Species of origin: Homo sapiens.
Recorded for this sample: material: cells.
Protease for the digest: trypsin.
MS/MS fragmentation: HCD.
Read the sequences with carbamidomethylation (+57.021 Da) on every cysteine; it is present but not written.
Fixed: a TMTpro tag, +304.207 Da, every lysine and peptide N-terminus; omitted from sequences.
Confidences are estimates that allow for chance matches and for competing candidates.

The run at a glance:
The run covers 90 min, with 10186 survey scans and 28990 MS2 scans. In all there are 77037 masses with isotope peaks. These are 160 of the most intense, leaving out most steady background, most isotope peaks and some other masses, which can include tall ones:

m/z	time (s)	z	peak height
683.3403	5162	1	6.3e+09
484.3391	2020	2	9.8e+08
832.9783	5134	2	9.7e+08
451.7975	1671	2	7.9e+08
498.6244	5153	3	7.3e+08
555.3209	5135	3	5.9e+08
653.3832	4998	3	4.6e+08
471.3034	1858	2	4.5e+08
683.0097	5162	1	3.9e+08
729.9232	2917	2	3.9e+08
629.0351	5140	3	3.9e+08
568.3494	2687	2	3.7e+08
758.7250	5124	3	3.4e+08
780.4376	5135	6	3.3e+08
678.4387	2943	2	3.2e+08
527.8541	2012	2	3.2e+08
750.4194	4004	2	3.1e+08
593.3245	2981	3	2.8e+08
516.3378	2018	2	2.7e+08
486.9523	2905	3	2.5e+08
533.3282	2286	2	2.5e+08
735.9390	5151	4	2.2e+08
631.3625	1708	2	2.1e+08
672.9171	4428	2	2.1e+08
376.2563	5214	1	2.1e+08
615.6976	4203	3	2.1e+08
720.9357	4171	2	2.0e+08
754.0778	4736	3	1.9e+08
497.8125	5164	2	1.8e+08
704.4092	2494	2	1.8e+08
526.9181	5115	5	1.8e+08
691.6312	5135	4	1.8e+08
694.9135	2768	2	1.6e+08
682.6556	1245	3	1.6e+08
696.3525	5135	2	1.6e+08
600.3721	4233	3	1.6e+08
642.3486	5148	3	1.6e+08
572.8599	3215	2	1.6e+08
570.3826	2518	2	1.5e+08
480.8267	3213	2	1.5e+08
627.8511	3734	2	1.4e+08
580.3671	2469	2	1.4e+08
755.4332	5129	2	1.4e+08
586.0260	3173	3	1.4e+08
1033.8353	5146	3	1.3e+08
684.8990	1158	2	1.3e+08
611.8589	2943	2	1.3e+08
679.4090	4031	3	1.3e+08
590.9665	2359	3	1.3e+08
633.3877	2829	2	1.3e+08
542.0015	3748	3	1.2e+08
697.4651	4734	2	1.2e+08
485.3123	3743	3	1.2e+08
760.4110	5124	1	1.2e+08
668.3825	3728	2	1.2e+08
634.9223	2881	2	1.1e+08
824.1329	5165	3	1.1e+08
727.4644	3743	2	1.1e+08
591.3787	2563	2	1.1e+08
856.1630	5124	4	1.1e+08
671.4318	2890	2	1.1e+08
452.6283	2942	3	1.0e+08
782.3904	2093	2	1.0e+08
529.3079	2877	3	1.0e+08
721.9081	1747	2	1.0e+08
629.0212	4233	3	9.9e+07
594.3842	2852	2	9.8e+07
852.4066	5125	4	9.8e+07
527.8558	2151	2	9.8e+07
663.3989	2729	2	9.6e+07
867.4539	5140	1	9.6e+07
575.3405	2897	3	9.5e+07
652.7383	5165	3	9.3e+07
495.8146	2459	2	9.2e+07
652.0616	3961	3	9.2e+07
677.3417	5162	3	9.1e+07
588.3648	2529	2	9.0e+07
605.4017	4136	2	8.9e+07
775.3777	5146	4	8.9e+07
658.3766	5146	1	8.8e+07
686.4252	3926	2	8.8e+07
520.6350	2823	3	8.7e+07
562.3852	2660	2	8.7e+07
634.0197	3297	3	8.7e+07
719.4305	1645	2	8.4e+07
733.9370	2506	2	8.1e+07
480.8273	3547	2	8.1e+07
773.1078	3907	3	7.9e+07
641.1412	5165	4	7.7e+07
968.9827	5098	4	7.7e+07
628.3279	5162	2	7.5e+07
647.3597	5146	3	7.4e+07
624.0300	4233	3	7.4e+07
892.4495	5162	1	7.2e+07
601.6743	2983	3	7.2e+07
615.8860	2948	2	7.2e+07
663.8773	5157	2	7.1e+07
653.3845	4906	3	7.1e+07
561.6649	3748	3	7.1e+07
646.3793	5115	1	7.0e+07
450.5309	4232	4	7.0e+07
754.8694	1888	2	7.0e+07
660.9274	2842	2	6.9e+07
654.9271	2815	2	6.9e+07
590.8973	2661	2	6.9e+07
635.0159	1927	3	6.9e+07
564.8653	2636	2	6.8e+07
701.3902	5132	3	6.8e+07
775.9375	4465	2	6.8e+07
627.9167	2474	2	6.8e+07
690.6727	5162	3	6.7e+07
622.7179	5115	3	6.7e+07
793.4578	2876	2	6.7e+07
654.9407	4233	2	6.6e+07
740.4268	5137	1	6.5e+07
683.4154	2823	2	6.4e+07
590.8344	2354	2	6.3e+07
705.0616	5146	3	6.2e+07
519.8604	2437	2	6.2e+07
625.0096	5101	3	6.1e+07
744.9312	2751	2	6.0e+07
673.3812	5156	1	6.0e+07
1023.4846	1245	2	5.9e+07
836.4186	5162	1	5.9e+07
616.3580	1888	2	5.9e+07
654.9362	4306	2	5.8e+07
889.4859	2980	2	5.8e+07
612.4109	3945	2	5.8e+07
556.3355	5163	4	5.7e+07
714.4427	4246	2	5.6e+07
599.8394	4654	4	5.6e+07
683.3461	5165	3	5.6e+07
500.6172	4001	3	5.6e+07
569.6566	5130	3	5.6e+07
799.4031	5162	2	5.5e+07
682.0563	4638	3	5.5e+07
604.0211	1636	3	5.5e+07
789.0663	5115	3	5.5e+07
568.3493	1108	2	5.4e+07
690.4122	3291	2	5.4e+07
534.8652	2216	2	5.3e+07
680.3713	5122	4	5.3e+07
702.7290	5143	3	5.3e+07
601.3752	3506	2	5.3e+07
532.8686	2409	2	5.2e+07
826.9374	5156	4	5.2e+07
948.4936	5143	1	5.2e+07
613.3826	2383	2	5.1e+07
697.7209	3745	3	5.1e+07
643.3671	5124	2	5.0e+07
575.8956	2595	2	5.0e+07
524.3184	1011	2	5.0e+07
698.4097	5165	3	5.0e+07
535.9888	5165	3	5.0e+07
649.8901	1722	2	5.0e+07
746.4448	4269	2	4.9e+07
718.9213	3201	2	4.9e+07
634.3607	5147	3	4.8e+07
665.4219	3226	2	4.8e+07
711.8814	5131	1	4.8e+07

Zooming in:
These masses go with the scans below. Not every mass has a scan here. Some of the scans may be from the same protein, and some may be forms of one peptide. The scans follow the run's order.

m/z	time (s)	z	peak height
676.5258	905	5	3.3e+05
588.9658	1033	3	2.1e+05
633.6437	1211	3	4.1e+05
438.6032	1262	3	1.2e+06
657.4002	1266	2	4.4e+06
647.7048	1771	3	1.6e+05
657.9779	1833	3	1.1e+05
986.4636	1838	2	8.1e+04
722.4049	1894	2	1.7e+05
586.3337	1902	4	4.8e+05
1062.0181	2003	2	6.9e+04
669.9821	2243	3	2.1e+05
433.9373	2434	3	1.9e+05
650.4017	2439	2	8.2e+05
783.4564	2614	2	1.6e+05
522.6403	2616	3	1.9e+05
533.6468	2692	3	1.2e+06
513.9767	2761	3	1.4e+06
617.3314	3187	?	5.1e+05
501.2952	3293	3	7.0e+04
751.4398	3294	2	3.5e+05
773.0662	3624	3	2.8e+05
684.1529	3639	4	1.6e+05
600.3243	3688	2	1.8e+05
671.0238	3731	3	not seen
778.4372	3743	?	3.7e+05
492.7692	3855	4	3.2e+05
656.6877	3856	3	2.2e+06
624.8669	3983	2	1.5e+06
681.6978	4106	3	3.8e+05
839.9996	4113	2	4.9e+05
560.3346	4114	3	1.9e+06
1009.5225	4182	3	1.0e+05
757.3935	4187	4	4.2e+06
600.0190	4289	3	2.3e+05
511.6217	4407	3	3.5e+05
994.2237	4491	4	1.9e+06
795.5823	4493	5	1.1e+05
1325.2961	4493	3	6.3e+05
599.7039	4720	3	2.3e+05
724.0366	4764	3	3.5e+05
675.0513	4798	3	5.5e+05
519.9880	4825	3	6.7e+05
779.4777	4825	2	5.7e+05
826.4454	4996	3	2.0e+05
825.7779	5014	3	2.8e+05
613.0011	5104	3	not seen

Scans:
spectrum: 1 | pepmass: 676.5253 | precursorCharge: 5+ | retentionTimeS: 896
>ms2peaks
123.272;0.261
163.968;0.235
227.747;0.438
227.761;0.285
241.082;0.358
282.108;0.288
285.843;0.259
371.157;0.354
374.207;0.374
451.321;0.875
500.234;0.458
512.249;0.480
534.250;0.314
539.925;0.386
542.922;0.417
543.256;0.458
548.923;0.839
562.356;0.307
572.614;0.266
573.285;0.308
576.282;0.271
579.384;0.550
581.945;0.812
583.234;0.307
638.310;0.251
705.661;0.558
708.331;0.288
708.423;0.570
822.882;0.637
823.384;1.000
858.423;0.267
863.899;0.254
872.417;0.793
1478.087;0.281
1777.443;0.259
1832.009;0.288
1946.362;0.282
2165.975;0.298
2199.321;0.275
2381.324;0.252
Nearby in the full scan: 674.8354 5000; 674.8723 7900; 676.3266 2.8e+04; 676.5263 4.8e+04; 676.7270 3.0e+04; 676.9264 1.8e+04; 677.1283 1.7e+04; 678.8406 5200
First choice: RGGGDEESGEHTQVPADSPDSQEEQK picked at isotope +1
Certainty: very likely
Alternative assignments: none close
Protein: A-kinase anchor protein 12 (AKAP12, Q02952)
Peak identities:
internal-PADS: 371.157
b5(2+): 374.207
y1: 451.321
b13(3+): 548.923
y2-17: 562.356
y2: 579.384
b14(3+): 581.945
internal-PADSPD: 583.234
b11(2+): 708.331
y3: 708.423
b13(2+): 822.882
b13(2+)+i: 823.384
b14-17(2+): 863.899
b14(2+): 872.417

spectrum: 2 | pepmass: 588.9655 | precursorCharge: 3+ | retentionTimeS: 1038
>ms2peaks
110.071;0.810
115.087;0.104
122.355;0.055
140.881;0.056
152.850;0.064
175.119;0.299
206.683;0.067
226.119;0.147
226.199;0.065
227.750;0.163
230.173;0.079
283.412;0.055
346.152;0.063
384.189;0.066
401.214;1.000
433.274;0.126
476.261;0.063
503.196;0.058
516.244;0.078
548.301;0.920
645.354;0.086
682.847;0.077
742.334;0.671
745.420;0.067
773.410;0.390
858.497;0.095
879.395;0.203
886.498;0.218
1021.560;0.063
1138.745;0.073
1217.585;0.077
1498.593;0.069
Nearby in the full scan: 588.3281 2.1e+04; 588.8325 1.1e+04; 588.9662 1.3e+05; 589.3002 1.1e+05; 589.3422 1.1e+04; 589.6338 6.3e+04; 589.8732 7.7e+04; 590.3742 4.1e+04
First choice: QDPQLHPEDPER
Certainty: near certain
Alternative assignments: none close
Protein: Large ribosomal subunit protein bL28m (MRPL28, Q13084)
Peak identities:
immonium H: 110.071
y1: 175.119
internal-PQ: 226.119
y3-17: 384.189
y3: 401.214
b1: 433.274
internal-PQLH: 476.261
y4: 516.244
b2: 548.301
b3: 645.354
b9(2+): 682.847
y6: 742.334
a4: 745.420
b4: 773.410
a5: 858.497
y7: 879.395
b5: 886.498
y10: 1217.585

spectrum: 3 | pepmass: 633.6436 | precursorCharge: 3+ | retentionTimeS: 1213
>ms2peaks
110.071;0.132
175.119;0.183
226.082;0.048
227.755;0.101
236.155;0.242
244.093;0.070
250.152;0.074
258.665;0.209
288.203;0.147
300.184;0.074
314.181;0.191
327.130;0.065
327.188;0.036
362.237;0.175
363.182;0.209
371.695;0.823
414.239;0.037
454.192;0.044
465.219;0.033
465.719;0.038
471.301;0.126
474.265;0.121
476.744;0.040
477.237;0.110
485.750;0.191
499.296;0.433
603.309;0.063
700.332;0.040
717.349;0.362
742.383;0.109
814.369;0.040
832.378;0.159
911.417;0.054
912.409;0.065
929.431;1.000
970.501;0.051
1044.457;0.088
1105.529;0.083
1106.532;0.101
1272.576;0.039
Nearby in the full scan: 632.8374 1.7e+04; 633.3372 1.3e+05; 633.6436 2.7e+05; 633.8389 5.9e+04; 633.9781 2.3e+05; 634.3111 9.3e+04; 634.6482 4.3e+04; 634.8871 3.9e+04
First choice: GHQDLDPDNEGELR
Certainty: near certain
Alternative assignments: none close
Protein: Zinc transporter ZIP10 (SLC39A10, Q9ULF5)
Peak identities:
immonium H: 110.071
y1: 175.119
internal-QD: 244.093
b2(2+): 250.152
y2: 288.203
b3(2+): 314.181
internal-PDN: 327.130
b1: 362.237
b4-17(2+): 363.182
b4(2+): 371.695
y8(2+): 465.219
y8(2+)+i: 465.719
a2: 471.301
y4: 474.265
b6-18(2+): 476.744
b6-17(2+): 477.237
b6(2+): 485.750
b2: 499.296
y5: 603.309
y6-17: 700.332
y6: 717.349
b4: 742.383
y7-18: 814.369
y7: 832.378
y8-18: 911.417
y8-17: 912.409
y8: 929.431
b6: 970.501
y9: 1044.457
y11: 1272.576

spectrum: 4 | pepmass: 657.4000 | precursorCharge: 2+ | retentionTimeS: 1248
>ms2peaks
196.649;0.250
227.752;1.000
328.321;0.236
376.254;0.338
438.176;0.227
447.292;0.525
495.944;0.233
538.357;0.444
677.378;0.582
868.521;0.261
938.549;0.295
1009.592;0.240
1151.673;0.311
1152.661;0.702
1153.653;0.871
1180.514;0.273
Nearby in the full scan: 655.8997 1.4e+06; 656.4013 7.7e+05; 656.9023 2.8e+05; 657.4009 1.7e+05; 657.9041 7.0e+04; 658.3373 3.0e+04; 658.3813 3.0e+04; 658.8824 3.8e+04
First choice: AATEVSK
Certainty: very likely
Alternative assignments: none close
Protein: A-kinase anchor protein 12 (AKAP12, Q02952)
Peak identities:
b1: 376.254
b2: 447.292
y2: 538.357
b4: 677.378
y6: 938.549

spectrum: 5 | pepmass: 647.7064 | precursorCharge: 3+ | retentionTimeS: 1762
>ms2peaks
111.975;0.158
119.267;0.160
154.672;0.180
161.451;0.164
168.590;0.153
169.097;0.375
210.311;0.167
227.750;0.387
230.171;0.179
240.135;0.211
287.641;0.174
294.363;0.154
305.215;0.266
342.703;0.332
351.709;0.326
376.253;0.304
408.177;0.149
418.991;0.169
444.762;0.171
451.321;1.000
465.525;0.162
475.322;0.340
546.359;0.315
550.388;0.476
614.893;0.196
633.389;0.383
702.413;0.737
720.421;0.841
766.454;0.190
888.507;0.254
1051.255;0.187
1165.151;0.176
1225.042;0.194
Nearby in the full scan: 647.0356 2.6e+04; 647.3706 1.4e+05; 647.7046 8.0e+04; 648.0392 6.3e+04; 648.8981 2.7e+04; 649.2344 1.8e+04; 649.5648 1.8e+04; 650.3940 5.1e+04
First choice: AVASSPAATNSEVK picked at isotope +1
Certainty: near certain
Alternative assignments: none close
Protein: Calmodulin-regulated spectrin-associated protein 3 (CAMSAP3, Q9P1Y5)
Peak identities:
internal-PA: 169.097
internal-PAA: 240.135
tag ion: 305.215
b1: 376.253
y1: 451.321
b2: 475.322
b3: 546.359
y2: 550.388
b4: 633.389
b5-18: 702.413
b5: 720.421
y4: 766.454
b7: 888.507

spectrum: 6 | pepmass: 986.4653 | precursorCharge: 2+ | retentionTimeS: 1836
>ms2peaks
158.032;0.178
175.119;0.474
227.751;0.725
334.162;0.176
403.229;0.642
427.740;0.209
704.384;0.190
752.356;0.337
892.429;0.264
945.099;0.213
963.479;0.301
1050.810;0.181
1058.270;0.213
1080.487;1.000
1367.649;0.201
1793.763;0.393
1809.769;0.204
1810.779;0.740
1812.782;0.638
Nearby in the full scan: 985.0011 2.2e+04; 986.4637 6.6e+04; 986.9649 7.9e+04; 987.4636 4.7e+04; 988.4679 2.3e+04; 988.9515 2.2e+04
First choice: SANAEDAQEFSDVER
Certainty: very likely
Alternative assignments: none close
Protein: Protein S100-A14 (S100A14, Q9HCY8)
Peak identities:
y1: 175.119
y3: 403.229
y6: 752.356
b6: 892.429
b7: 963.479
y9: 1080.487
b10: 1367.649

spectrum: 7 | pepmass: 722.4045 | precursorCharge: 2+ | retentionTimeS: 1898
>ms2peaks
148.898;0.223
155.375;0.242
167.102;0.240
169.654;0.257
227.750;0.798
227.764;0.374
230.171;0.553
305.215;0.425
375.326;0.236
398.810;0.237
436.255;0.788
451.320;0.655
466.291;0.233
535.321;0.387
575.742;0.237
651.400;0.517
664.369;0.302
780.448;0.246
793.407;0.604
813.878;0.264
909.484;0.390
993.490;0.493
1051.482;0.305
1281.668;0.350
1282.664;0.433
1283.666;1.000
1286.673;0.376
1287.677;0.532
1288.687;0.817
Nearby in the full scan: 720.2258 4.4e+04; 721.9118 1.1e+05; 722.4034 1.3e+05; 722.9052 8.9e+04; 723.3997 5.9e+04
First choice: MVEEEAK
Certainty: near certain
Alternative assignments: none close
Protein: TBC1 domain family member 31 (TBC1D31, Q96DN5)
Peak identities:
tag ion: 305.215
b1: 436.255
y1: 451.320
b2: 535.321
y3: 651.400
b3: 664.369
y4: 780.448
b4: 793.407
y5: 909.484
b6: 993.490

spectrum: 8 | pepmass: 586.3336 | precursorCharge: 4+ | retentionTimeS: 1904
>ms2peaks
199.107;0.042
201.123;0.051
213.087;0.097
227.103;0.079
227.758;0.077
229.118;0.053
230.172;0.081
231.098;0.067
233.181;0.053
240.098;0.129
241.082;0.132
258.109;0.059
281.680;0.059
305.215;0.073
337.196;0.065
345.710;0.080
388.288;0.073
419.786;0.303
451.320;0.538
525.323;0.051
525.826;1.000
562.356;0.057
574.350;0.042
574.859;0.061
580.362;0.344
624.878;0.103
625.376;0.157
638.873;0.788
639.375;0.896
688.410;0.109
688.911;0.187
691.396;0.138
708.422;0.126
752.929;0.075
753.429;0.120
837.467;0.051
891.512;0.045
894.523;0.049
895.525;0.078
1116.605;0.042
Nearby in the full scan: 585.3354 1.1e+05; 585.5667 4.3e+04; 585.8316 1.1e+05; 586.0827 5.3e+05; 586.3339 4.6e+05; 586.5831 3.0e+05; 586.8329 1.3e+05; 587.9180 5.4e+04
First choice: TKPDPEVEEQEK picked at isotope +1
Certainty: near certain
Alternative assignments: none close
Protein: Mediator of RNA polymerase II transcription subunit 8 (MED8, Q96G25)
Peak identities:
internal-PE-28: 199.107
internal-EV-28: 201.123
internal-PD: 213.087
internal-PE: 227.103
internal-EV: 229.118
internal-EQ-18: 240.098
internal-EQ: 258.109
y2-18(2+): 281.680
tag ion: 305.215
y3-18(2+): 345.710
b2(2+): 419.786
y1: 451.320
b4(2+): 525.826
y2-18: 562.356
b5(2+): 574.350
y2: 580.362
b6(2+): 638.873
b6(2+)+i: 639.375
b7(2+): 688.410
b7(2+)+i: 688.911
y3-17: 691.396
y3: 708.422
b8(2+): 752.929
b8(2+)+i: 753.429
y4: 837.467

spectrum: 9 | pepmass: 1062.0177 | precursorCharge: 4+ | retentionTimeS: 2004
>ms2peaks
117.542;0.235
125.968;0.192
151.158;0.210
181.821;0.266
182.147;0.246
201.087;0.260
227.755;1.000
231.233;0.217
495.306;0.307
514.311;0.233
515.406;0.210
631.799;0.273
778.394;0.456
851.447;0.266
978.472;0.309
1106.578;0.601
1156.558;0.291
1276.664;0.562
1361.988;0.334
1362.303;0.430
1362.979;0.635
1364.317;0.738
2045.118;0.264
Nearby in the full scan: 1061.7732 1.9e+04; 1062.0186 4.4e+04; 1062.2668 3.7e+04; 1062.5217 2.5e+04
First choice: EASGEAEAEAEEADSGPVPGGERPAGEGQGEPTSRPK picked at isotope +1
Certainty: long shot
Alternative assignments: EASGEAEAEAEEADSGPVPGGERPAGEGQ[+0.9840]GEPTSRPK [long shot]
The extra dalton could be deamidation or an isotope peak.
Protein: Calmodulin-regulated spectrin-associated protein 3 (CAMSAP3, Q9P1Y5), if the peptide is right
Peak identities, assuming the first:
y6(2+): 495.306
b5: 778.394
b7: 978.472

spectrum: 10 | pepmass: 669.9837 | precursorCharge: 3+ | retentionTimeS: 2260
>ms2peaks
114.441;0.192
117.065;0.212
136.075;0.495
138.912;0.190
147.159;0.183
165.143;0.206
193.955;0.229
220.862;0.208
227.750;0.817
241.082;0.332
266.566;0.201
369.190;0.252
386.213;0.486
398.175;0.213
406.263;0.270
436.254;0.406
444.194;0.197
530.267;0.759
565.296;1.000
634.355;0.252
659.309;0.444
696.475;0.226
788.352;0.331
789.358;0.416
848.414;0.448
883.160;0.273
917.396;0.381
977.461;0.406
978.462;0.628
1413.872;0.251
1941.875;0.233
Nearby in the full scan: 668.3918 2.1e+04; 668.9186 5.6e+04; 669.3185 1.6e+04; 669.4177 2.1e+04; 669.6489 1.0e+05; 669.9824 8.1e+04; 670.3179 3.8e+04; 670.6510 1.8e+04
First choice: MEPGEELEEEGSPGGR picked at isotope +1
Certainty: near certain
Alternative assignments: none close
Protein: UPF0696 protein C11orf68 (C11orf68, Q9H3H3)
Peak identities:
y4-17: 369.190
y4: 386.213
b1: 436.254
y6: 530.267
b2: 565.296
a3: 634.355
y7: 659.309
y8: 788.352
y8+i: 789.358
b5: 848.414
y9: 917.396
b6: 977.461
b6+i: 978.462

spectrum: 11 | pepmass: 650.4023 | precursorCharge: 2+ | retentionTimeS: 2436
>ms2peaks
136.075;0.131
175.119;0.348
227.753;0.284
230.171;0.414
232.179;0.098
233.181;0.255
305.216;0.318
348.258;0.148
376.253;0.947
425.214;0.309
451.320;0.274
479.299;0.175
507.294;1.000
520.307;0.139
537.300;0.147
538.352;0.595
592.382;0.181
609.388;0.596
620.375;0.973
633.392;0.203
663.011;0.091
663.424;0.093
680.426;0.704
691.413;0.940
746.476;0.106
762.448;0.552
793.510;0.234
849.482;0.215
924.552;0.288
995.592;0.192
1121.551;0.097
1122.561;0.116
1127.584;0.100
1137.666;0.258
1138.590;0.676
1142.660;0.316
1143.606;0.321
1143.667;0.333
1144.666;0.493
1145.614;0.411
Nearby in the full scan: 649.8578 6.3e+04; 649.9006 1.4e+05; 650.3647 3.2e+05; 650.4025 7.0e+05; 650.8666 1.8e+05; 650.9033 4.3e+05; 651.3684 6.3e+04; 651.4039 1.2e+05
First choice: AMLAASK
Certainty: near certain
Alternative assignments: none close
Protein: Splicing factor, suppressor of white-apricot homolog (SFSWAP, Q12872)
Peak identities:
tag ion: 305.216
a1: 348.258
b1: 376.253
y1: 451.320
a2: 479.299
b2: 507.294
y2: 538.352
a3: 592.382
y3: 609.388
b3: 620.375
y4: 680.426
b4: 691.413
b5: 762.448
y5: 793.510
b6: 849.482
y6: 924.552

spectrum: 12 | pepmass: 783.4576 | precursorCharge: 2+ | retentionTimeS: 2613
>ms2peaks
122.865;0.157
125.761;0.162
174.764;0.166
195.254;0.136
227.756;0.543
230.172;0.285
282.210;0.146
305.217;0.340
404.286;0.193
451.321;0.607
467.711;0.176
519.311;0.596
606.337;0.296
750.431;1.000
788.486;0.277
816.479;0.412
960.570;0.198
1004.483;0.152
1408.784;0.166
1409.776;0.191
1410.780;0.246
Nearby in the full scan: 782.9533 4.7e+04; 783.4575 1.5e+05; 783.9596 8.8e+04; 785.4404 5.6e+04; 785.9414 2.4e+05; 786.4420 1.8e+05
First choice: VDSPLPSDK
Certainty: near certain
Alternative assignments: none close
Protein: Transmembrane protein 115 (TMEM115, Q12893)
Peak identities:
tag ion: 305.217
b1: 404.286
y1: 451.321
b2: 519.311
b3: 606.337
y4: 750.431
a5: 788.486
b5: 816.479
y6: 960.570

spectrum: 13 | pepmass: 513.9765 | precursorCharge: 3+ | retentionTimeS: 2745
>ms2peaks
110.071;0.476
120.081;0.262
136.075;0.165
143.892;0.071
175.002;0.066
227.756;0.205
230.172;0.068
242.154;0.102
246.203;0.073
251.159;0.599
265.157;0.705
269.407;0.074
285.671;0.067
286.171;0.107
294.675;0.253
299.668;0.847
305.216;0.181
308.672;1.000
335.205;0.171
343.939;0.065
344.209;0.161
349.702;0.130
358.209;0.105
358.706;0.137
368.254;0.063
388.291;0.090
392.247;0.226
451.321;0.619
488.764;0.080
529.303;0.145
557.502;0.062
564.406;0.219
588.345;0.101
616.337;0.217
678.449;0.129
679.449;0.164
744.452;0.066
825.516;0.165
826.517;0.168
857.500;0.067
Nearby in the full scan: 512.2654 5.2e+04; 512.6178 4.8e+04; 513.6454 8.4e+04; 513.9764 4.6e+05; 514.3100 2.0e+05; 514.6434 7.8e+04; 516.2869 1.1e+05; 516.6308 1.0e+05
First choice: SHSVFNIK
Certainty: near certain
Alternative assignments: none close
Protein: Kinesin-like protein KIF23 (KIF23, Q02241)
Peak identities:
immonium H: 110.071
immonium F: 120.081
b2(2+): 265.157
b3-18(2+): 299.668
tag ion: 305.216
b3(2+): 308.672
b4(2+): 358.209
b1: 392.247
y1: 451.321
b6(2+): 488.764
b2: 529.303
y2: 564.406
a3: 588.345
b3: 616.337
y3: 678.449
y4: 825.516
y4+i: 826.517

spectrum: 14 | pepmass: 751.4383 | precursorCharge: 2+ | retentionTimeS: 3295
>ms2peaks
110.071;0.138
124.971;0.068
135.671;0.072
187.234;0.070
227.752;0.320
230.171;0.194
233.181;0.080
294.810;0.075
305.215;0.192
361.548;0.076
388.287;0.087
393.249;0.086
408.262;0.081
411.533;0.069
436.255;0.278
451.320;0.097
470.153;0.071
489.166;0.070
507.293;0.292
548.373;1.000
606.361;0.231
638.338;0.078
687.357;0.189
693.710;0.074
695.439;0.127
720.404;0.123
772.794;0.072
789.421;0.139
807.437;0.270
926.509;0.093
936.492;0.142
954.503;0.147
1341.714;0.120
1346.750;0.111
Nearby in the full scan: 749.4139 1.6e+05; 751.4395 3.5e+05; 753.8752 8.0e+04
First choice: MAVNSFPK
Certainty: near certain
Alternative assignments: none close
Protein: WW domain-containing adapter protein with coiled-coil (WAC, Q9BTA9)
Peak identities:
tag ion: 305.215
a1: 408.262
b1: 436.255
y1: 451.320
b2: 507.293
y2: 548.373
b3: 606.361
y3: 695.439
b4: 720.404
b5-18: 789.421
b5: 807.437
a6: 926.509
b6-18: 936.492
b6: 954.503

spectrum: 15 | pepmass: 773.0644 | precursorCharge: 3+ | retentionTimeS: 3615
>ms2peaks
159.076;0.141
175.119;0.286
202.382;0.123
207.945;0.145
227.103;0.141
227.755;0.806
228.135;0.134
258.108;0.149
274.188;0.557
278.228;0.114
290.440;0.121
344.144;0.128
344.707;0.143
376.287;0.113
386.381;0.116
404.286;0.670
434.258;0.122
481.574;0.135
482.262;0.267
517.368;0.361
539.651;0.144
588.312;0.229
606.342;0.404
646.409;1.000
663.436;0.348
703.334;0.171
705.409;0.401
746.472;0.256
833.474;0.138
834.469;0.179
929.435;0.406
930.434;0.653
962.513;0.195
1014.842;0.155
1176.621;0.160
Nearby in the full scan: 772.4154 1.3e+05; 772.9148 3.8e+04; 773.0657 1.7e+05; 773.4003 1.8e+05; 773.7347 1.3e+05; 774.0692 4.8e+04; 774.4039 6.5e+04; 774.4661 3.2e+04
First choice: EATVQEVDVIPEDGAADVR
Certainty: near certain
Alternative assignments: none close
Protein: Putative GTP-binding protein 6 (GTPBP6, O43824)
Peak identities:
y1: 175.119
internal-AAD: 258.108
y2: 274.188
internal-EVD: 344.144
b1: 434.258
y6: 588.312
b3: 606.342
y7: 703.334
b4: 705.409
b5: 833.474
y9: 929.435
b6: 962.513
b8: 1176.621

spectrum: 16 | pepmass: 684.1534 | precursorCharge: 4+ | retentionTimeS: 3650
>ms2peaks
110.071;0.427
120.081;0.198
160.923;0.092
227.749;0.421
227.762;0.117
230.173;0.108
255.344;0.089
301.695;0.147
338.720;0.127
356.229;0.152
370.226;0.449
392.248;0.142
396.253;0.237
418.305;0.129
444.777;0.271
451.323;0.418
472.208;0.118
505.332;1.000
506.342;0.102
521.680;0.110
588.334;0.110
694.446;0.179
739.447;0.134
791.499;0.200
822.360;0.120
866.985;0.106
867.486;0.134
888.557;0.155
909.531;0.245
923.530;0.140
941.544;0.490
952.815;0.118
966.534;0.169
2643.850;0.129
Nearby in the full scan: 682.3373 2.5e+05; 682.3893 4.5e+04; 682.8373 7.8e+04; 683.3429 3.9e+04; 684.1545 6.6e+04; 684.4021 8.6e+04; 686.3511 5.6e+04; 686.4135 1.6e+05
First choice: SLPHLPGTPRPTSSLPPGSVK
Certainty: very likely
Alternative assignments: none close
Protein: Ensconsin (MAP7, Q14244)
Peak identities:
immonium H: 110.071
y4-18(2+): 338.720
b4(2+): 370.226
b1: 392.248
y5(2+): 396.253
y6(2+): 444.777
y1: 451.323
b2: 505.332
y4: 694.446
b4: 739.447
y5: 791.499
b14(2+): 866.985
b14(2+)+i: 867.486
y6: 888.557
b15(2+): 923.530
y16(2+): 941.544

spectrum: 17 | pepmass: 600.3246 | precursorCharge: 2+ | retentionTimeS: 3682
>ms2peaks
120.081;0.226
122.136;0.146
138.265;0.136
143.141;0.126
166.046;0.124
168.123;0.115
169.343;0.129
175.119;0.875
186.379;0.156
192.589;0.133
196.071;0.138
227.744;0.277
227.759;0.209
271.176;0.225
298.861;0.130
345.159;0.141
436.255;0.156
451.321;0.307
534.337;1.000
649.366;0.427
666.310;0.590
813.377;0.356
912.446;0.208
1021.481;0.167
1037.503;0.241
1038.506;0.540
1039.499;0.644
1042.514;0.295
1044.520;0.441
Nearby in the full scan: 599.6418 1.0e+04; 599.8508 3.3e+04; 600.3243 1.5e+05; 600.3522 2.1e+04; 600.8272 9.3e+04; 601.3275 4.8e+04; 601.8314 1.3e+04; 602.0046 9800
First choice: MDDFVLR
Certainty: near certain
Alternative assignments: none close
Protein: SID1 transmembrane family member 2 (SIDT2, Q8NBJ9)
Peak identities:
immonium F: 120.081
y1: 175.119
y2-17: 271.176
b1: 436.255
y4: 534.337
y5: 649.366
b3: 666.310
b4: 813.377
b5: 912.446

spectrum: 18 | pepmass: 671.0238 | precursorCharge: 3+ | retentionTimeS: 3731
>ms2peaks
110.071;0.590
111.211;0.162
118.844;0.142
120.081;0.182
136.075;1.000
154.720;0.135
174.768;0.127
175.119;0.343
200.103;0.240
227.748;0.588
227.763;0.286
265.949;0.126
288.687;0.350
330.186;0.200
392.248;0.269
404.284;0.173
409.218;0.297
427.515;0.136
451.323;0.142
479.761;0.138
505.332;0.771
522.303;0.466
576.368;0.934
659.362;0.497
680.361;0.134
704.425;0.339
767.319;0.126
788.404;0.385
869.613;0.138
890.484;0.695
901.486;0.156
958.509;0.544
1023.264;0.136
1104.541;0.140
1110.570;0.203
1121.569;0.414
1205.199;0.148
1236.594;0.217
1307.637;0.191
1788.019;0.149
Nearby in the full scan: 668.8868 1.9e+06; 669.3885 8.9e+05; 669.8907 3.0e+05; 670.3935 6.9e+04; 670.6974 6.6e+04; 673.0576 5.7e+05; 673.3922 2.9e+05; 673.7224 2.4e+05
First choice: SIAQADYGLEHLAYR
Certainty: near certain
Alternative assignments: none close
Protein: Methionine synthase (MTR, Q99707)
Peak identities:
immonium H: 110.071
immonium Y: 136.075
y1: 175.119
internal-AQ: 200.103
y5(2+): 330.186
b1: 392.248
y3: 409.218
y8(2+): 479.761
b2: 505.332
y4: 522.303
b3: 576.368
y5: 659.362
b4: 704.425
y6: 788.404
b6: 890.484
y7: 901.486
y8: 958.509
y9-17: 1104.541
b8: 1110.570
y9: 1121.569
y10: 1236.594
y11: 1307.637

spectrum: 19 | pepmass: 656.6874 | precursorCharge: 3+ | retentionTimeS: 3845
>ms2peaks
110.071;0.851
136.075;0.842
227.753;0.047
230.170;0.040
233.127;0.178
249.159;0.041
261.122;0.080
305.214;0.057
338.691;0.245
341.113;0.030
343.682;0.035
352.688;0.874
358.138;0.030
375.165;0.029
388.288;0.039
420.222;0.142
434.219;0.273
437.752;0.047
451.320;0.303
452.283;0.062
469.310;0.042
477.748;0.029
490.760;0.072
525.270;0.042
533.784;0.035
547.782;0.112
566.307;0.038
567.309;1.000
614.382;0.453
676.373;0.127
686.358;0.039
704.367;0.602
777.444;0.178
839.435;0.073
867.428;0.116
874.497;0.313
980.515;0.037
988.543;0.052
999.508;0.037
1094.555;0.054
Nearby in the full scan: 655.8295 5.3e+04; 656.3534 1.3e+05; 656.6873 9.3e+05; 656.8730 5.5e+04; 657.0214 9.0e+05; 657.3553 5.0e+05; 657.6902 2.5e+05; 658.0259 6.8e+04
First choice: FDHYLNPYYK
Certainty: near certain
Alternative assignments: none close
Protein: Splicing factor, suppressor of white-apricot homolog (SFSWAP, Q12872)
Peak identities:
immonium H: 110.071
immonium Y: 136.075
internal-PY-28: 233.127
internal-PY: 261.122
tag ion: 305.214
b3-18(2+): 343.682
b3(2+): 352.688
internal-NPY: 375.165
b4(2+): 434.219
y4(2+): 437.752
y1: 451.320
b1: 452.283
b5(2+): 490.760
b6(2+): 547.782
b2: 567.309
y2: 614.382
a3: 676.373
b3-18: 686.358
b3: 704.367
y3: 777.444
a4: 839.435
b4: 867.428
y4: 874.497
b5: 980.515
y5: 988.543
b6: 1094.555

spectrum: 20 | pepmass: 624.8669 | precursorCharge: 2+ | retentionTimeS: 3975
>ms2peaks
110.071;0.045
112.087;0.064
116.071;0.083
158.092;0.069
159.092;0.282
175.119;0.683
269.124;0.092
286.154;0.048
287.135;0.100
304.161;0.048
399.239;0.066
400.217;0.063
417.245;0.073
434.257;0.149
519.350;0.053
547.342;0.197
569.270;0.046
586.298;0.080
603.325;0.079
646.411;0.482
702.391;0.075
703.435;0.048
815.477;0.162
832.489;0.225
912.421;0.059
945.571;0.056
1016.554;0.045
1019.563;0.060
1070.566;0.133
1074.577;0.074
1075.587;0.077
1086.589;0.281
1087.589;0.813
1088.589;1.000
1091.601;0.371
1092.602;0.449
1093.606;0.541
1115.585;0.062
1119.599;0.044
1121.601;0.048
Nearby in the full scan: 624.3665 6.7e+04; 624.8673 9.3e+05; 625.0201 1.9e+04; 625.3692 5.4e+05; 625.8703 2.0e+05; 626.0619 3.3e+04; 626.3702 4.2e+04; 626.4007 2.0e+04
First choice: EIVWLER
Certainty: near certain
Alternative assignments: none close
Protein: Ensconsin (MAP7, Q14244)
Peak identities:
immonium R-17: 112.087
y1-17: 158.092
immonium W: 159.092
y1: 175.119
y2-18: 286.154
y2-17: 287.135
y2: 304.161
y3-18: 399.239
y3-17: 400.217
y3: 417.245
b1: 434.257
a2: 519.350
b2: 547.342
y4-17: 586.298
y4: 603.325
b3: 646.411
y5: 702.391
y6: 815.477
b4: 832.489
b5: 945.571

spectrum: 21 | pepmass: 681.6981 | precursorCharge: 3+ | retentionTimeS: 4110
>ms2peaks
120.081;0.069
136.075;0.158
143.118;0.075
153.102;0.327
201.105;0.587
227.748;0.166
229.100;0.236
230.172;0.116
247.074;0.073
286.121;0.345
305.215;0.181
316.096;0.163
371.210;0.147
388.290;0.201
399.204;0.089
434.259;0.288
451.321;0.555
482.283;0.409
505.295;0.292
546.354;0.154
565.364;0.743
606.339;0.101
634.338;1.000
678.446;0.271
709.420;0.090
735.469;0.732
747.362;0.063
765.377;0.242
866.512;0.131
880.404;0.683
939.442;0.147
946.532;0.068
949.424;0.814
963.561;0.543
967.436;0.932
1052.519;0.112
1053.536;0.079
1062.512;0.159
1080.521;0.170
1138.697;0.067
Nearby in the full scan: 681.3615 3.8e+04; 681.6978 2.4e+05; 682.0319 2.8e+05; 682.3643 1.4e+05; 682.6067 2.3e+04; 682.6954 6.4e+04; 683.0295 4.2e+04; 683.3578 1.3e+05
First choice: EAEMDSIPMGLNK
Certainty: near certain
Alternative assignments: none close
Protein: ATP-dependent RNA helicase DHX8 (DHX8, Q14562)
Peak identities:
internal-PM-28: 201.105
internal-PM: 229.100
internal-MD: 247.074
internal-PMG: 286.121
tag ion: 305.215
internal-IPMG: 399.204
b1: 434.259
y1: 451.321
y6(2+): 482.283
b2: 505.295
y2: 565.364
a3: 606.339
b3: 634.338
y3: 678.446
y4: 735.469
b4-18: 747.362
b4: 765.377
y5: 866.512
b5: 880.404
a6: 939.442
y6-17: 946.532
b6-18: 949.424
y6: 963.561
b6: 967.436
a7: 1052.519
b7-18: 1062.512
b7: 1080.521

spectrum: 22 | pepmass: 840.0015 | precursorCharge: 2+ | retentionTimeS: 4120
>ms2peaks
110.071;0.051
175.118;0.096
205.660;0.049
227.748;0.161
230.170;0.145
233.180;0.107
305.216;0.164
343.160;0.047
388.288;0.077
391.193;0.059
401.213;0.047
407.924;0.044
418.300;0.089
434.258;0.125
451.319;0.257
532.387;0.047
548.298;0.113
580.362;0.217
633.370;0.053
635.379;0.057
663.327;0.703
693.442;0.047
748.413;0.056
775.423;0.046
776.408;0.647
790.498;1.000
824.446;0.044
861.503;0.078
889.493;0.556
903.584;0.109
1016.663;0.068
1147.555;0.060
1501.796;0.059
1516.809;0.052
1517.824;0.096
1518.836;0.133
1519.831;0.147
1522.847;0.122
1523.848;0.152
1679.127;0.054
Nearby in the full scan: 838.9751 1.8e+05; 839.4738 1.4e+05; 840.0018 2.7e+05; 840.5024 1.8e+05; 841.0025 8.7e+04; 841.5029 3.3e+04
First choice: ENDLLPLEK
Certainty: near certain
Alternative assignments: none close
Protein: Splicing factor, suppressor of white-apricot homolog (SFSWAP, Q12872)
Peak identities:
tag ion: 305.216
internal-NDL: 343.160
b1: 434.258
y1: 451.319
b2: 548.298
y2: 580.362
b3: 663.327
y3: 693.442
a4: 748.413
b4: 776.408
y4: 790.498
a5: 861.503
b5: 889.493
y5: 903.584
y6: 1016.663

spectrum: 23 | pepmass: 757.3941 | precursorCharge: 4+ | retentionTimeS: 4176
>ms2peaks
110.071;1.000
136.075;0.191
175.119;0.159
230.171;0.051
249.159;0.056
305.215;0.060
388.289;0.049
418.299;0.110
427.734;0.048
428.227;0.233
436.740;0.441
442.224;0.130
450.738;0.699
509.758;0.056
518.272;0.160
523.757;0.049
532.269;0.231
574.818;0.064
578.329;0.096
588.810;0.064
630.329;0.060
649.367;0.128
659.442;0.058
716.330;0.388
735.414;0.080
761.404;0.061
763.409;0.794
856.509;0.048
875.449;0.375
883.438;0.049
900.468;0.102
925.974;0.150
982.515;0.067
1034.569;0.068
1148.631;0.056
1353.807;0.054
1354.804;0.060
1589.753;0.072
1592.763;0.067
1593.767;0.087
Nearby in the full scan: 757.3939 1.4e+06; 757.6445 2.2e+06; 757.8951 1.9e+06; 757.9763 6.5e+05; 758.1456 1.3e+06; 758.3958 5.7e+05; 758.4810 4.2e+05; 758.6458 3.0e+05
First choice: ICANHYITPMMELKPNAGSDR
Certainty: near certain
Alternative assignments: none close
Protein: Ran-specific GTPase-activating protein (RANBP1, P43487)
Peak identities:
immonium H: 110.071
immonium Y: 136.075
y1: 175.119
tag ion: 305.215
b1: 418.299
b5-17(2+): 442.224
b5(2+): 450.738
b6-17(2+): 523.757
b6(2+): 532.269
y8(2+): 574.818
b2: 578.329
b7(2+): 588.810
b8-18(2+): 630.329
b3: 649.367
y7: 716.330
a4: 735.414
y11(2+): 761.404
b4: 763.409
y13(2+): 875.449
b5: 900.468
y14(2+): 925.974
y15(2+): 982.515
internal-PMMELK: 1034.569
y8: 1148.631

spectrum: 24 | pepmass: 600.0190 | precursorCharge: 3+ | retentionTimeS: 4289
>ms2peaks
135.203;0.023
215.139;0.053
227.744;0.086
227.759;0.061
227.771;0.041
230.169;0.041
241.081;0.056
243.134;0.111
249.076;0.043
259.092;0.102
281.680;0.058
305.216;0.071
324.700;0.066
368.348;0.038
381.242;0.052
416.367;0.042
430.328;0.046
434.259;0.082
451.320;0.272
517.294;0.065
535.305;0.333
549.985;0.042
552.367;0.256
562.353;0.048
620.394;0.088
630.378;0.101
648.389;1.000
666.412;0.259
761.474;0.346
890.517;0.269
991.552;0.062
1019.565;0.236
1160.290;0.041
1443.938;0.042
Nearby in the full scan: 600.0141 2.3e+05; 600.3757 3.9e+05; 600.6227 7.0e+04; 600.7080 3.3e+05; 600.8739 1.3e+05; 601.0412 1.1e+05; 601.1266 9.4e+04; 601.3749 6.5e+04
First choice: ETIIEELNTK
Certainty: near certain
Alternative assignments: none close
Protein: A-kinase anchor protein 9 (AKAP9, Q99996)
Peak identities:
internal-TI: 215.139
internal-EE-18: 241.081
internal-IE: 243.134
internal-EE: 259.092
tag ion: 305.216
y4-18(2+): 381.242
b1: 434.259
y1: 451.320
b2-18: 517.294
b2: 535.305
y2: 552.367
a3: 620.394
b3-18: 630.378
b3: 648.389
y3: 666.412
b4: 761.474
b5: 890.517
b6: 1019.565

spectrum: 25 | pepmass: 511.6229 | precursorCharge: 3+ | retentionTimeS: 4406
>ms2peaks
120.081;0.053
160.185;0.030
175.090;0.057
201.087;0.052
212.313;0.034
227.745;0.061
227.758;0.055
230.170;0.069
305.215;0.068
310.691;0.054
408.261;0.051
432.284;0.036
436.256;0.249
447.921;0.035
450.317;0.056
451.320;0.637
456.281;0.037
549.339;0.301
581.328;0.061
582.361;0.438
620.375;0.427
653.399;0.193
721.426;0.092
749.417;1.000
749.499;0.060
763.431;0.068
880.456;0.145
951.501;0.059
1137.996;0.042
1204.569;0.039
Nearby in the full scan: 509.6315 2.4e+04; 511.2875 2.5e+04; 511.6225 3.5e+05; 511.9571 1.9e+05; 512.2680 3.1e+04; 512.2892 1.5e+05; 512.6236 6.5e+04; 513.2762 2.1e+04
First choice: MLAEMAMK
Certainty: near certain
Alternative assignments: none close
Protein: Medium-chain specific acyl-CoA dehydrogenase, mitochondrial (ACADM, P11310)
Peak identities:
internal-AE: 201.087
tag ion: 305.215
a1: 408.261
b1: 436.256
y1: 451.320
b2: 549.339
y2: 582.361
b3: 620.375
y3: 653.399
a4: 721.426
b4: 749.417
b5: 880.456
b6: 951.501

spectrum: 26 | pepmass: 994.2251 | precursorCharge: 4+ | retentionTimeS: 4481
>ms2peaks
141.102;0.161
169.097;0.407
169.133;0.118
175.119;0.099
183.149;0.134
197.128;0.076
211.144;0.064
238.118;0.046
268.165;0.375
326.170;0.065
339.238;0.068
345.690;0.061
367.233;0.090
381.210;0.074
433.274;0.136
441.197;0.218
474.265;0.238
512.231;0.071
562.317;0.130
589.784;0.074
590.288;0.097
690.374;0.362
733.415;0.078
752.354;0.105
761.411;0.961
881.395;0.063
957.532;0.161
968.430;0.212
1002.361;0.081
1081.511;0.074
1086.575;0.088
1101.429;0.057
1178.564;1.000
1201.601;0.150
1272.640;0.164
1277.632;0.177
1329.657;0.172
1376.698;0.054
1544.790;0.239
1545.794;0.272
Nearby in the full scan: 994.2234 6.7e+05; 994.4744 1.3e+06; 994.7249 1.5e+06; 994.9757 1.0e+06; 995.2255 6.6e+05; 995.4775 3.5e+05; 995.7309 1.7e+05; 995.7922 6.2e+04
First choice: QEQAPVEDAGPTGANEDDSDVPAVVPLSEYDAVER
Certainty: near certain
Alternative assignments: none close
Protein: A-kinase anchor protein 12 (AKAP12, Q02952)
Peak identities:
internal-AP-28: 141.102
internal-AP: 169.097
internal-PV-28: 169.133
y1: 175.119
internal-PL-28: 183.149
internal-PV: 197.128
internal-PL: 211.144
internal-APV: 268.165
internal-PVE: 326.170
internal-VPAV: 367.233
b1: 433.274
y7(2+): 441.197
y4: 474.265
internal-PVEDA: 512.231
b2: 562.317
y10(2+): 589.784
y10(2+)+i: 590.288
b3: 690.374
a4: 733.415
y6: 752.354
b4: 761.411
y7: 881.395
b6: 957.532
y8: 968.430
y9: 1081.511
b7: 1086.575
y10: 1178.564
b8: 1201.601
b9: 1272.640
y11: 1277.632
b10: 1329.657
y12: 1376.698
y14: 1544.790
y14+i: 1545.794

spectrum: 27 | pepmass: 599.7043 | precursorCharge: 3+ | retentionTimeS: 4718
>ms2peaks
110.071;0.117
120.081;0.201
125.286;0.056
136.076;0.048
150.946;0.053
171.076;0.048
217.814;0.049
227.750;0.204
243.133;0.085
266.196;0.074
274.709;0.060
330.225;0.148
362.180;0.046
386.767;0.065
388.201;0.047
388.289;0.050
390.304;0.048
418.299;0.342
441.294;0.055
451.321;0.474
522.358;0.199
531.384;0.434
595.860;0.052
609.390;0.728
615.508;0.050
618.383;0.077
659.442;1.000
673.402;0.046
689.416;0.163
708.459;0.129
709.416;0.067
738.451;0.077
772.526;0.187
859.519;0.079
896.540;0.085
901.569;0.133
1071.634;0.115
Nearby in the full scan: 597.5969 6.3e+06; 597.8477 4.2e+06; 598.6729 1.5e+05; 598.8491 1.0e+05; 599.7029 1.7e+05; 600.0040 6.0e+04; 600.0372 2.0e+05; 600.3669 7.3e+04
First choice: LLQLESTVSAK
Certainty: near certain
Alternative assignments: none close
Protein: A-kinase anchor protein 9 (AKAP9, Q99996)
Peak identities:
internal-LE: 243.133
a1: 390.304
b1: 418.299
y1: 451.321
y2: 522.358
b2: 531.384
y3: 609.390
b3: 659.442
y4: 708.459
b4: 772.526
y6: 896.540
b5: 901.569
b7-18: 1071.634

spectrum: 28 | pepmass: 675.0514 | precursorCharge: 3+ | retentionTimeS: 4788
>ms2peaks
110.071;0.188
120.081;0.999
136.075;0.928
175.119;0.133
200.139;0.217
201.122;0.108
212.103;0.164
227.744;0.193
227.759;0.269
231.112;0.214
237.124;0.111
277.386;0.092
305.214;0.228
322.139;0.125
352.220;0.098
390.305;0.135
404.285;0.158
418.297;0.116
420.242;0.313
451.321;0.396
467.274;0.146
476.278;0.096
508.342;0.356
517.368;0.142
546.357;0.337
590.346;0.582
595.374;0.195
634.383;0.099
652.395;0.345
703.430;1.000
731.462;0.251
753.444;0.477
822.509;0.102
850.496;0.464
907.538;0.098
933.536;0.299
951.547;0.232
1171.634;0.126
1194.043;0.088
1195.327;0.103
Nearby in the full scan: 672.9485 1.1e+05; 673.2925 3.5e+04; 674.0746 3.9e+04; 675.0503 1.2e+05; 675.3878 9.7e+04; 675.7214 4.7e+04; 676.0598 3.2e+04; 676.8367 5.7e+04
First choice: N[+0.9840]GLLFTYGVTGSGK
Certainty: near certain
Alternative assignments: none close
Protein: Kinesin-like protein KIF23 (KIF23, Q02241)
Peak identities:
immonium F: 120.081
immonium Y: 136.075
internal-VT: 201.122
tag ion: 305.214
internal-TYG: 322.139
b1: 420.242
y1: 451.321
y2: 508.342
b3: 590.346
y3: 595.374
y4-18: 634.383
y4: 652.395
b4: 703.430
y5: 753.444
a5: 822.509
b5: 850.496
b6-18: 933.536
b6: 951.547
b8: 1171.634

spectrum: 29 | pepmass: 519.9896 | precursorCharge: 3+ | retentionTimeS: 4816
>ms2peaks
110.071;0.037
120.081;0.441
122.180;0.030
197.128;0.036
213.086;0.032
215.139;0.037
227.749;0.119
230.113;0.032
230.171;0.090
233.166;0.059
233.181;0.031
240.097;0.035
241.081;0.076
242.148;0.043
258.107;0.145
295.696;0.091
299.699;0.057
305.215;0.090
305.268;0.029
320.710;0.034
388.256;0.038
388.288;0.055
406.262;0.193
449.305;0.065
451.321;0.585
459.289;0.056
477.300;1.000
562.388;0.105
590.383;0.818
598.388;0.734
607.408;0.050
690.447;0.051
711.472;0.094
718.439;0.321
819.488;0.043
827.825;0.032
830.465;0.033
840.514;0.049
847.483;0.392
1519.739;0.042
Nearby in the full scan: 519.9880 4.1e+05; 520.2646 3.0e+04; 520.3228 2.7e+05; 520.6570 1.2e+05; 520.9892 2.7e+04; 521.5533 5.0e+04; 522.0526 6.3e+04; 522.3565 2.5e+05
First choice: TALDLAAFK
Certainty: very likely
Alternative assignments: none close
Protein: Serine/threonine-protein phosphatase 6 regulatory ankyrin repeat subunit B (ANKRD44, Q8N8A2)
Peak identities:
immonium F: 120.081
y2(2+): 299.699
tag ion: 305.215
b1: 406.262
a2: 449.305
y1: 451.321
b2-18: 459.289
b2: 477.300
a3: 562.388
b3: 590.383
y2: 598.388

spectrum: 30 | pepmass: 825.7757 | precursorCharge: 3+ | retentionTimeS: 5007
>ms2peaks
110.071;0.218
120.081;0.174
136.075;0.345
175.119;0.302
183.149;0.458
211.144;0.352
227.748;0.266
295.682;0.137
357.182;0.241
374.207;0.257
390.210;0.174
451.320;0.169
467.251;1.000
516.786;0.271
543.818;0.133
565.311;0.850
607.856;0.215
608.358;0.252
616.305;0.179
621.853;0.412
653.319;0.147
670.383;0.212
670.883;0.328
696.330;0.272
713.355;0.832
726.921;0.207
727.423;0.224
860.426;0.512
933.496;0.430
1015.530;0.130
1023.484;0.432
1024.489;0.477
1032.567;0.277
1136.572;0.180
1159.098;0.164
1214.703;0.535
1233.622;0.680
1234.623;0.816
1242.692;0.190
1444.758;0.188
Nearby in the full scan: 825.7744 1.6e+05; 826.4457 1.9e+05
First choice: ERVEDVPIPIYFPPESQR
Certainty: near certain
Alternative assignments: none close
Protein: Large ribosomal subunit protein bL28m (MRPL28, Q13084)
Peak identities:
immonium F: 120.081
immonium Y: 136.075
y1: 175.119
internal-PI-28: 183.149
internal-PI: 211.144
b2(2+): 295.682
y6(2+): 357.182
internal-PIY: 374.207
y3: 390.210
b5(2+): 467.251
b6(2+): 516.786
b7(2+): 565.311
y5: 616.305
b8(2+): 621.853
b9(2+): 670.383
b9(2+)+i: 670.883
y6-17: 696.330
y6: 713.355
b10(2+): 726.921
b10(2+)+i: 727.423
y7: 860.426
b5: 933.496
b6-17: 1015.530
y8: 1023.484
y8+i: 1024.489
b6: 1032.567
y9: 1136.572
a8: 1214.703
y10: 1233.622
y10+i: 1234.623
b8: 1242.692

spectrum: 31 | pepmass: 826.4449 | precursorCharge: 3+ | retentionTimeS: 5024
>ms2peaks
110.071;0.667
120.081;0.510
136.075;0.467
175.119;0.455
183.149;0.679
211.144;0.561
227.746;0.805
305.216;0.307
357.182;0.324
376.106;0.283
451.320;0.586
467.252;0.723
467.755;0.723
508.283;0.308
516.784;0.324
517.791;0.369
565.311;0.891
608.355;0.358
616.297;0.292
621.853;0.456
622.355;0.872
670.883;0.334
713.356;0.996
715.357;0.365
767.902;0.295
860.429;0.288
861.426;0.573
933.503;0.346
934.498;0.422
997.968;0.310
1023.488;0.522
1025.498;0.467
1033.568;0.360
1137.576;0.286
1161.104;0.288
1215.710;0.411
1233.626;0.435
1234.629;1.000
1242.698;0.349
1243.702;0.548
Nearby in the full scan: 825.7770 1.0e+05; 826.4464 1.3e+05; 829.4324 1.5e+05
First choice: ERVEDVPIPIYFPPESQR picked at isotope +2
Certainty: near certain
Alternative assignments: none close
Protein: Large ribosomal subunit protein bL28m (MRPL28, Q13084)
Peak identities:
immonium F: 120.081
immonium Y: 136.075
y1: 175.119
tag ion: 305.216
y6(2+): 357.182
b5(2+): 467.252
b5(2+)+i: 467.755
b6(2+): 516.784
b7(2+): 565.311
b8(2+): 621.853
b8(2+)+i: 622.355
y6: 713.356
y7: 860.429
y7+i: 861.426
b5: 933.503
y8: 1023.488
y10: 1233.626
y10+i: 1234.629
b8: 1242.698
b8+i: 1243.702

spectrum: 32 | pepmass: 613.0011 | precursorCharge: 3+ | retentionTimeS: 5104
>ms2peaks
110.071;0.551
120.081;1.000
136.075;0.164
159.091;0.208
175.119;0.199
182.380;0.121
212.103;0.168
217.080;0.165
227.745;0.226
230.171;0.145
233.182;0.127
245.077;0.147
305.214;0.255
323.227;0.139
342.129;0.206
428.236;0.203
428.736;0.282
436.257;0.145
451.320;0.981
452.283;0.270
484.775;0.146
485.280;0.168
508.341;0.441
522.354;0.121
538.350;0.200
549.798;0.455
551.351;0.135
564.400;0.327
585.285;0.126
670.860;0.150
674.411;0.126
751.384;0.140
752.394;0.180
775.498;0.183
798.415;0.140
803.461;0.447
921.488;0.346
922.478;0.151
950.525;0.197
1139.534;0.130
First choice: unidentified

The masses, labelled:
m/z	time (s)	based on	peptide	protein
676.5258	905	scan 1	RGGGDEESGEHTQVPADSPDSQEEQK picked at isotope +1	AKAP12
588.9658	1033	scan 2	QDPQLHPEDPER	MRPL28
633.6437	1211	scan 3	GHQDLDPDNEGELR	SLC39A10
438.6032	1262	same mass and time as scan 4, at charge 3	AATEVSK	AKAP12
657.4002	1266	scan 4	AATEVSK	AKAP12
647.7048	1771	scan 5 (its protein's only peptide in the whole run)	AVASSPAATNSEVK picked at isotope +1	CAMSAP3 (rests on one peptide)
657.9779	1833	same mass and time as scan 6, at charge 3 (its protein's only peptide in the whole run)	SANAEDAQEFSDVER	S100A14 (rests on one peptide)
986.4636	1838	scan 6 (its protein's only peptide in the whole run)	SANAEDAQEFSDVER	S100A14 (rests on one peptide)
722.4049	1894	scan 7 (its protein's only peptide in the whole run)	MVEEEAK	TBC1D31 (rests on one peptide)
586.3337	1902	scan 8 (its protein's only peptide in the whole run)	TKPDPEVEEQEK picked at isotope +1	MED8 (rests on one peptide)
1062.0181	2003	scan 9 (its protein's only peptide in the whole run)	EASGEAEAEAEEADSGPVPGGERPAGEGQGEPTSRPK picked at isotope +1 (only a guess)	CAMSAP3, if the peptide is right (rests on one peptide)
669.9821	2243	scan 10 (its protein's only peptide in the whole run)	MEPGEELEEEGSPGGR picked at isotope +1	C11orf68 (rests on one peptide)
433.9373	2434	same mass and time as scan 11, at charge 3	AMLAASK	SFSWAP
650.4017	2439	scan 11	AMLAASK	SFSWAP
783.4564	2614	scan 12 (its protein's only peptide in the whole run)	VDSPLPSDK	TMEM115 (rests on one peptide)
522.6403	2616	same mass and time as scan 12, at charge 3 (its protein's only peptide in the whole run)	VDSPLPSDK	TMEM115 (rests on one peptide)
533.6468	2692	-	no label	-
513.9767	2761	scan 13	SHSVFNIK	KIF23
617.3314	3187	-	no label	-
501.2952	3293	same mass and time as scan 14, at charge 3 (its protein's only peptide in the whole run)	MAVNSFPK	WAC (rests on one peptide)
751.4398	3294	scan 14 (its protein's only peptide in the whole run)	MAVNSFPK	WAC (rests on one peptide)
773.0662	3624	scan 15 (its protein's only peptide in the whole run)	EATVQEVDVIPEDGAADVR	GTPBP6 (rests on one peptide)
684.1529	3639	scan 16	SLPHLPGTPRPTSSLPPGSVK	MAP7
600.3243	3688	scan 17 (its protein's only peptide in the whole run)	MDDFVLR	SIDT2 (rests on one peptide)
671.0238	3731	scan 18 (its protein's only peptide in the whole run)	SIAQADYGLEHLAYR	MTR (rests on one peptide)
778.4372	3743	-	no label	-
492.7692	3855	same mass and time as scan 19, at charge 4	FDHYLNPYYK	SFSWAP
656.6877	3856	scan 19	FDHYLNPYYK	SFSWAP
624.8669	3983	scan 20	EIVWLER	MAP7
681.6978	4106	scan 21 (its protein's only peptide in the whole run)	EAEMDSIPMGLNK	DHX8 (rests on one peptide)
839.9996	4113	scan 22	ENDLLPLEK	SFSWAP
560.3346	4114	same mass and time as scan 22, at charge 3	ENDLLPLEK	SFSWAP
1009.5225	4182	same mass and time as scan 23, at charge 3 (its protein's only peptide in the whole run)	ICANHYITPMMELKPNAGSDR	RANBP1 (rests on one peptide)
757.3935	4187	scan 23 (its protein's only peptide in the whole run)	ICANHYITPMMELKPNAGSDR	RANBP1 (rests on one peptide)
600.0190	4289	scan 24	ETIIEELNTK	AKAP9
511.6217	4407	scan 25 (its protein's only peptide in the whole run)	MLAEMAMK	ACADM (rests on one peptide)
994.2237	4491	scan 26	QEQAPVEDAGPTGANEDDSDVPAVVPLSEYDAVER	AKAP12
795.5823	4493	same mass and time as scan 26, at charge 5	QEQAPVEDAGPTGANEDDSDVPAVVPLSEYDAVER	AKAP12
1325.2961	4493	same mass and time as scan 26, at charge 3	QEQAPVEDAGPTGANEDDSDVPAVVPLSEYDAVER	AKAP12
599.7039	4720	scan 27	LLQLESTVSAK	AKAP9
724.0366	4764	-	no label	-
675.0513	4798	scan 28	N[+0.9840]GLLFTYGVTGSGK	KIF23
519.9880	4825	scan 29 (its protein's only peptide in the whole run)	TALDLAAFK	ANKRD44 (rests on one peptide)
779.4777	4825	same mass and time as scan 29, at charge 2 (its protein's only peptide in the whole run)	TALDLAAFK	ANKRD44 (rests on one peptide)
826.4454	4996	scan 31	ERVEDVPIPIYFPPESQR picked at isotope +2	MRPL28
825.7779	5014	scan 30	ERVEDVPIPIYFPPESQR	MRPL28
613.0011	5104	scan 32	no label	-

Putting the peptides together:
- Scans 1, 4 and 26: 3 peptides of A-kinase anchor protein 12 (AKAP12, Q02952). These scans cover residues 537-562, 823-857 and 876-882 of its 1782 residues.
- Scans 2, 30 and 31: 2 peptides of Large ribosomal subunit protein bL28m (MRPL28, Q13084). These scans cover residues 60-77 and 172-183 of its 256 residues.
- Scans 11, 19 and 22: 3 peptides of Splicing factor, suppressor of white-apricot homolog (SFSWAP, Q12872). These scans cover residues 245-254, 587-595 and 938-944 of its 951 residues.
- Scans 13 and 28: 2 peptides of Kinesin-like protein KIF23 (KIF23, Q02241). These scans cover residues 105-118 and 301-308 of its 960 residues.
- Scans 16 and 20: 2 peptides of Ensconsin (MAP7, Q14244). These scans cover residues 85-91 and 335-355 of its 749 residues.
- Scans 24 and 27: 2 peptides of A-kinase anchor protein 9 (AKAP9, Q99996). These scans cover residues 328-337 and 2501-2511 of its 3907 residues.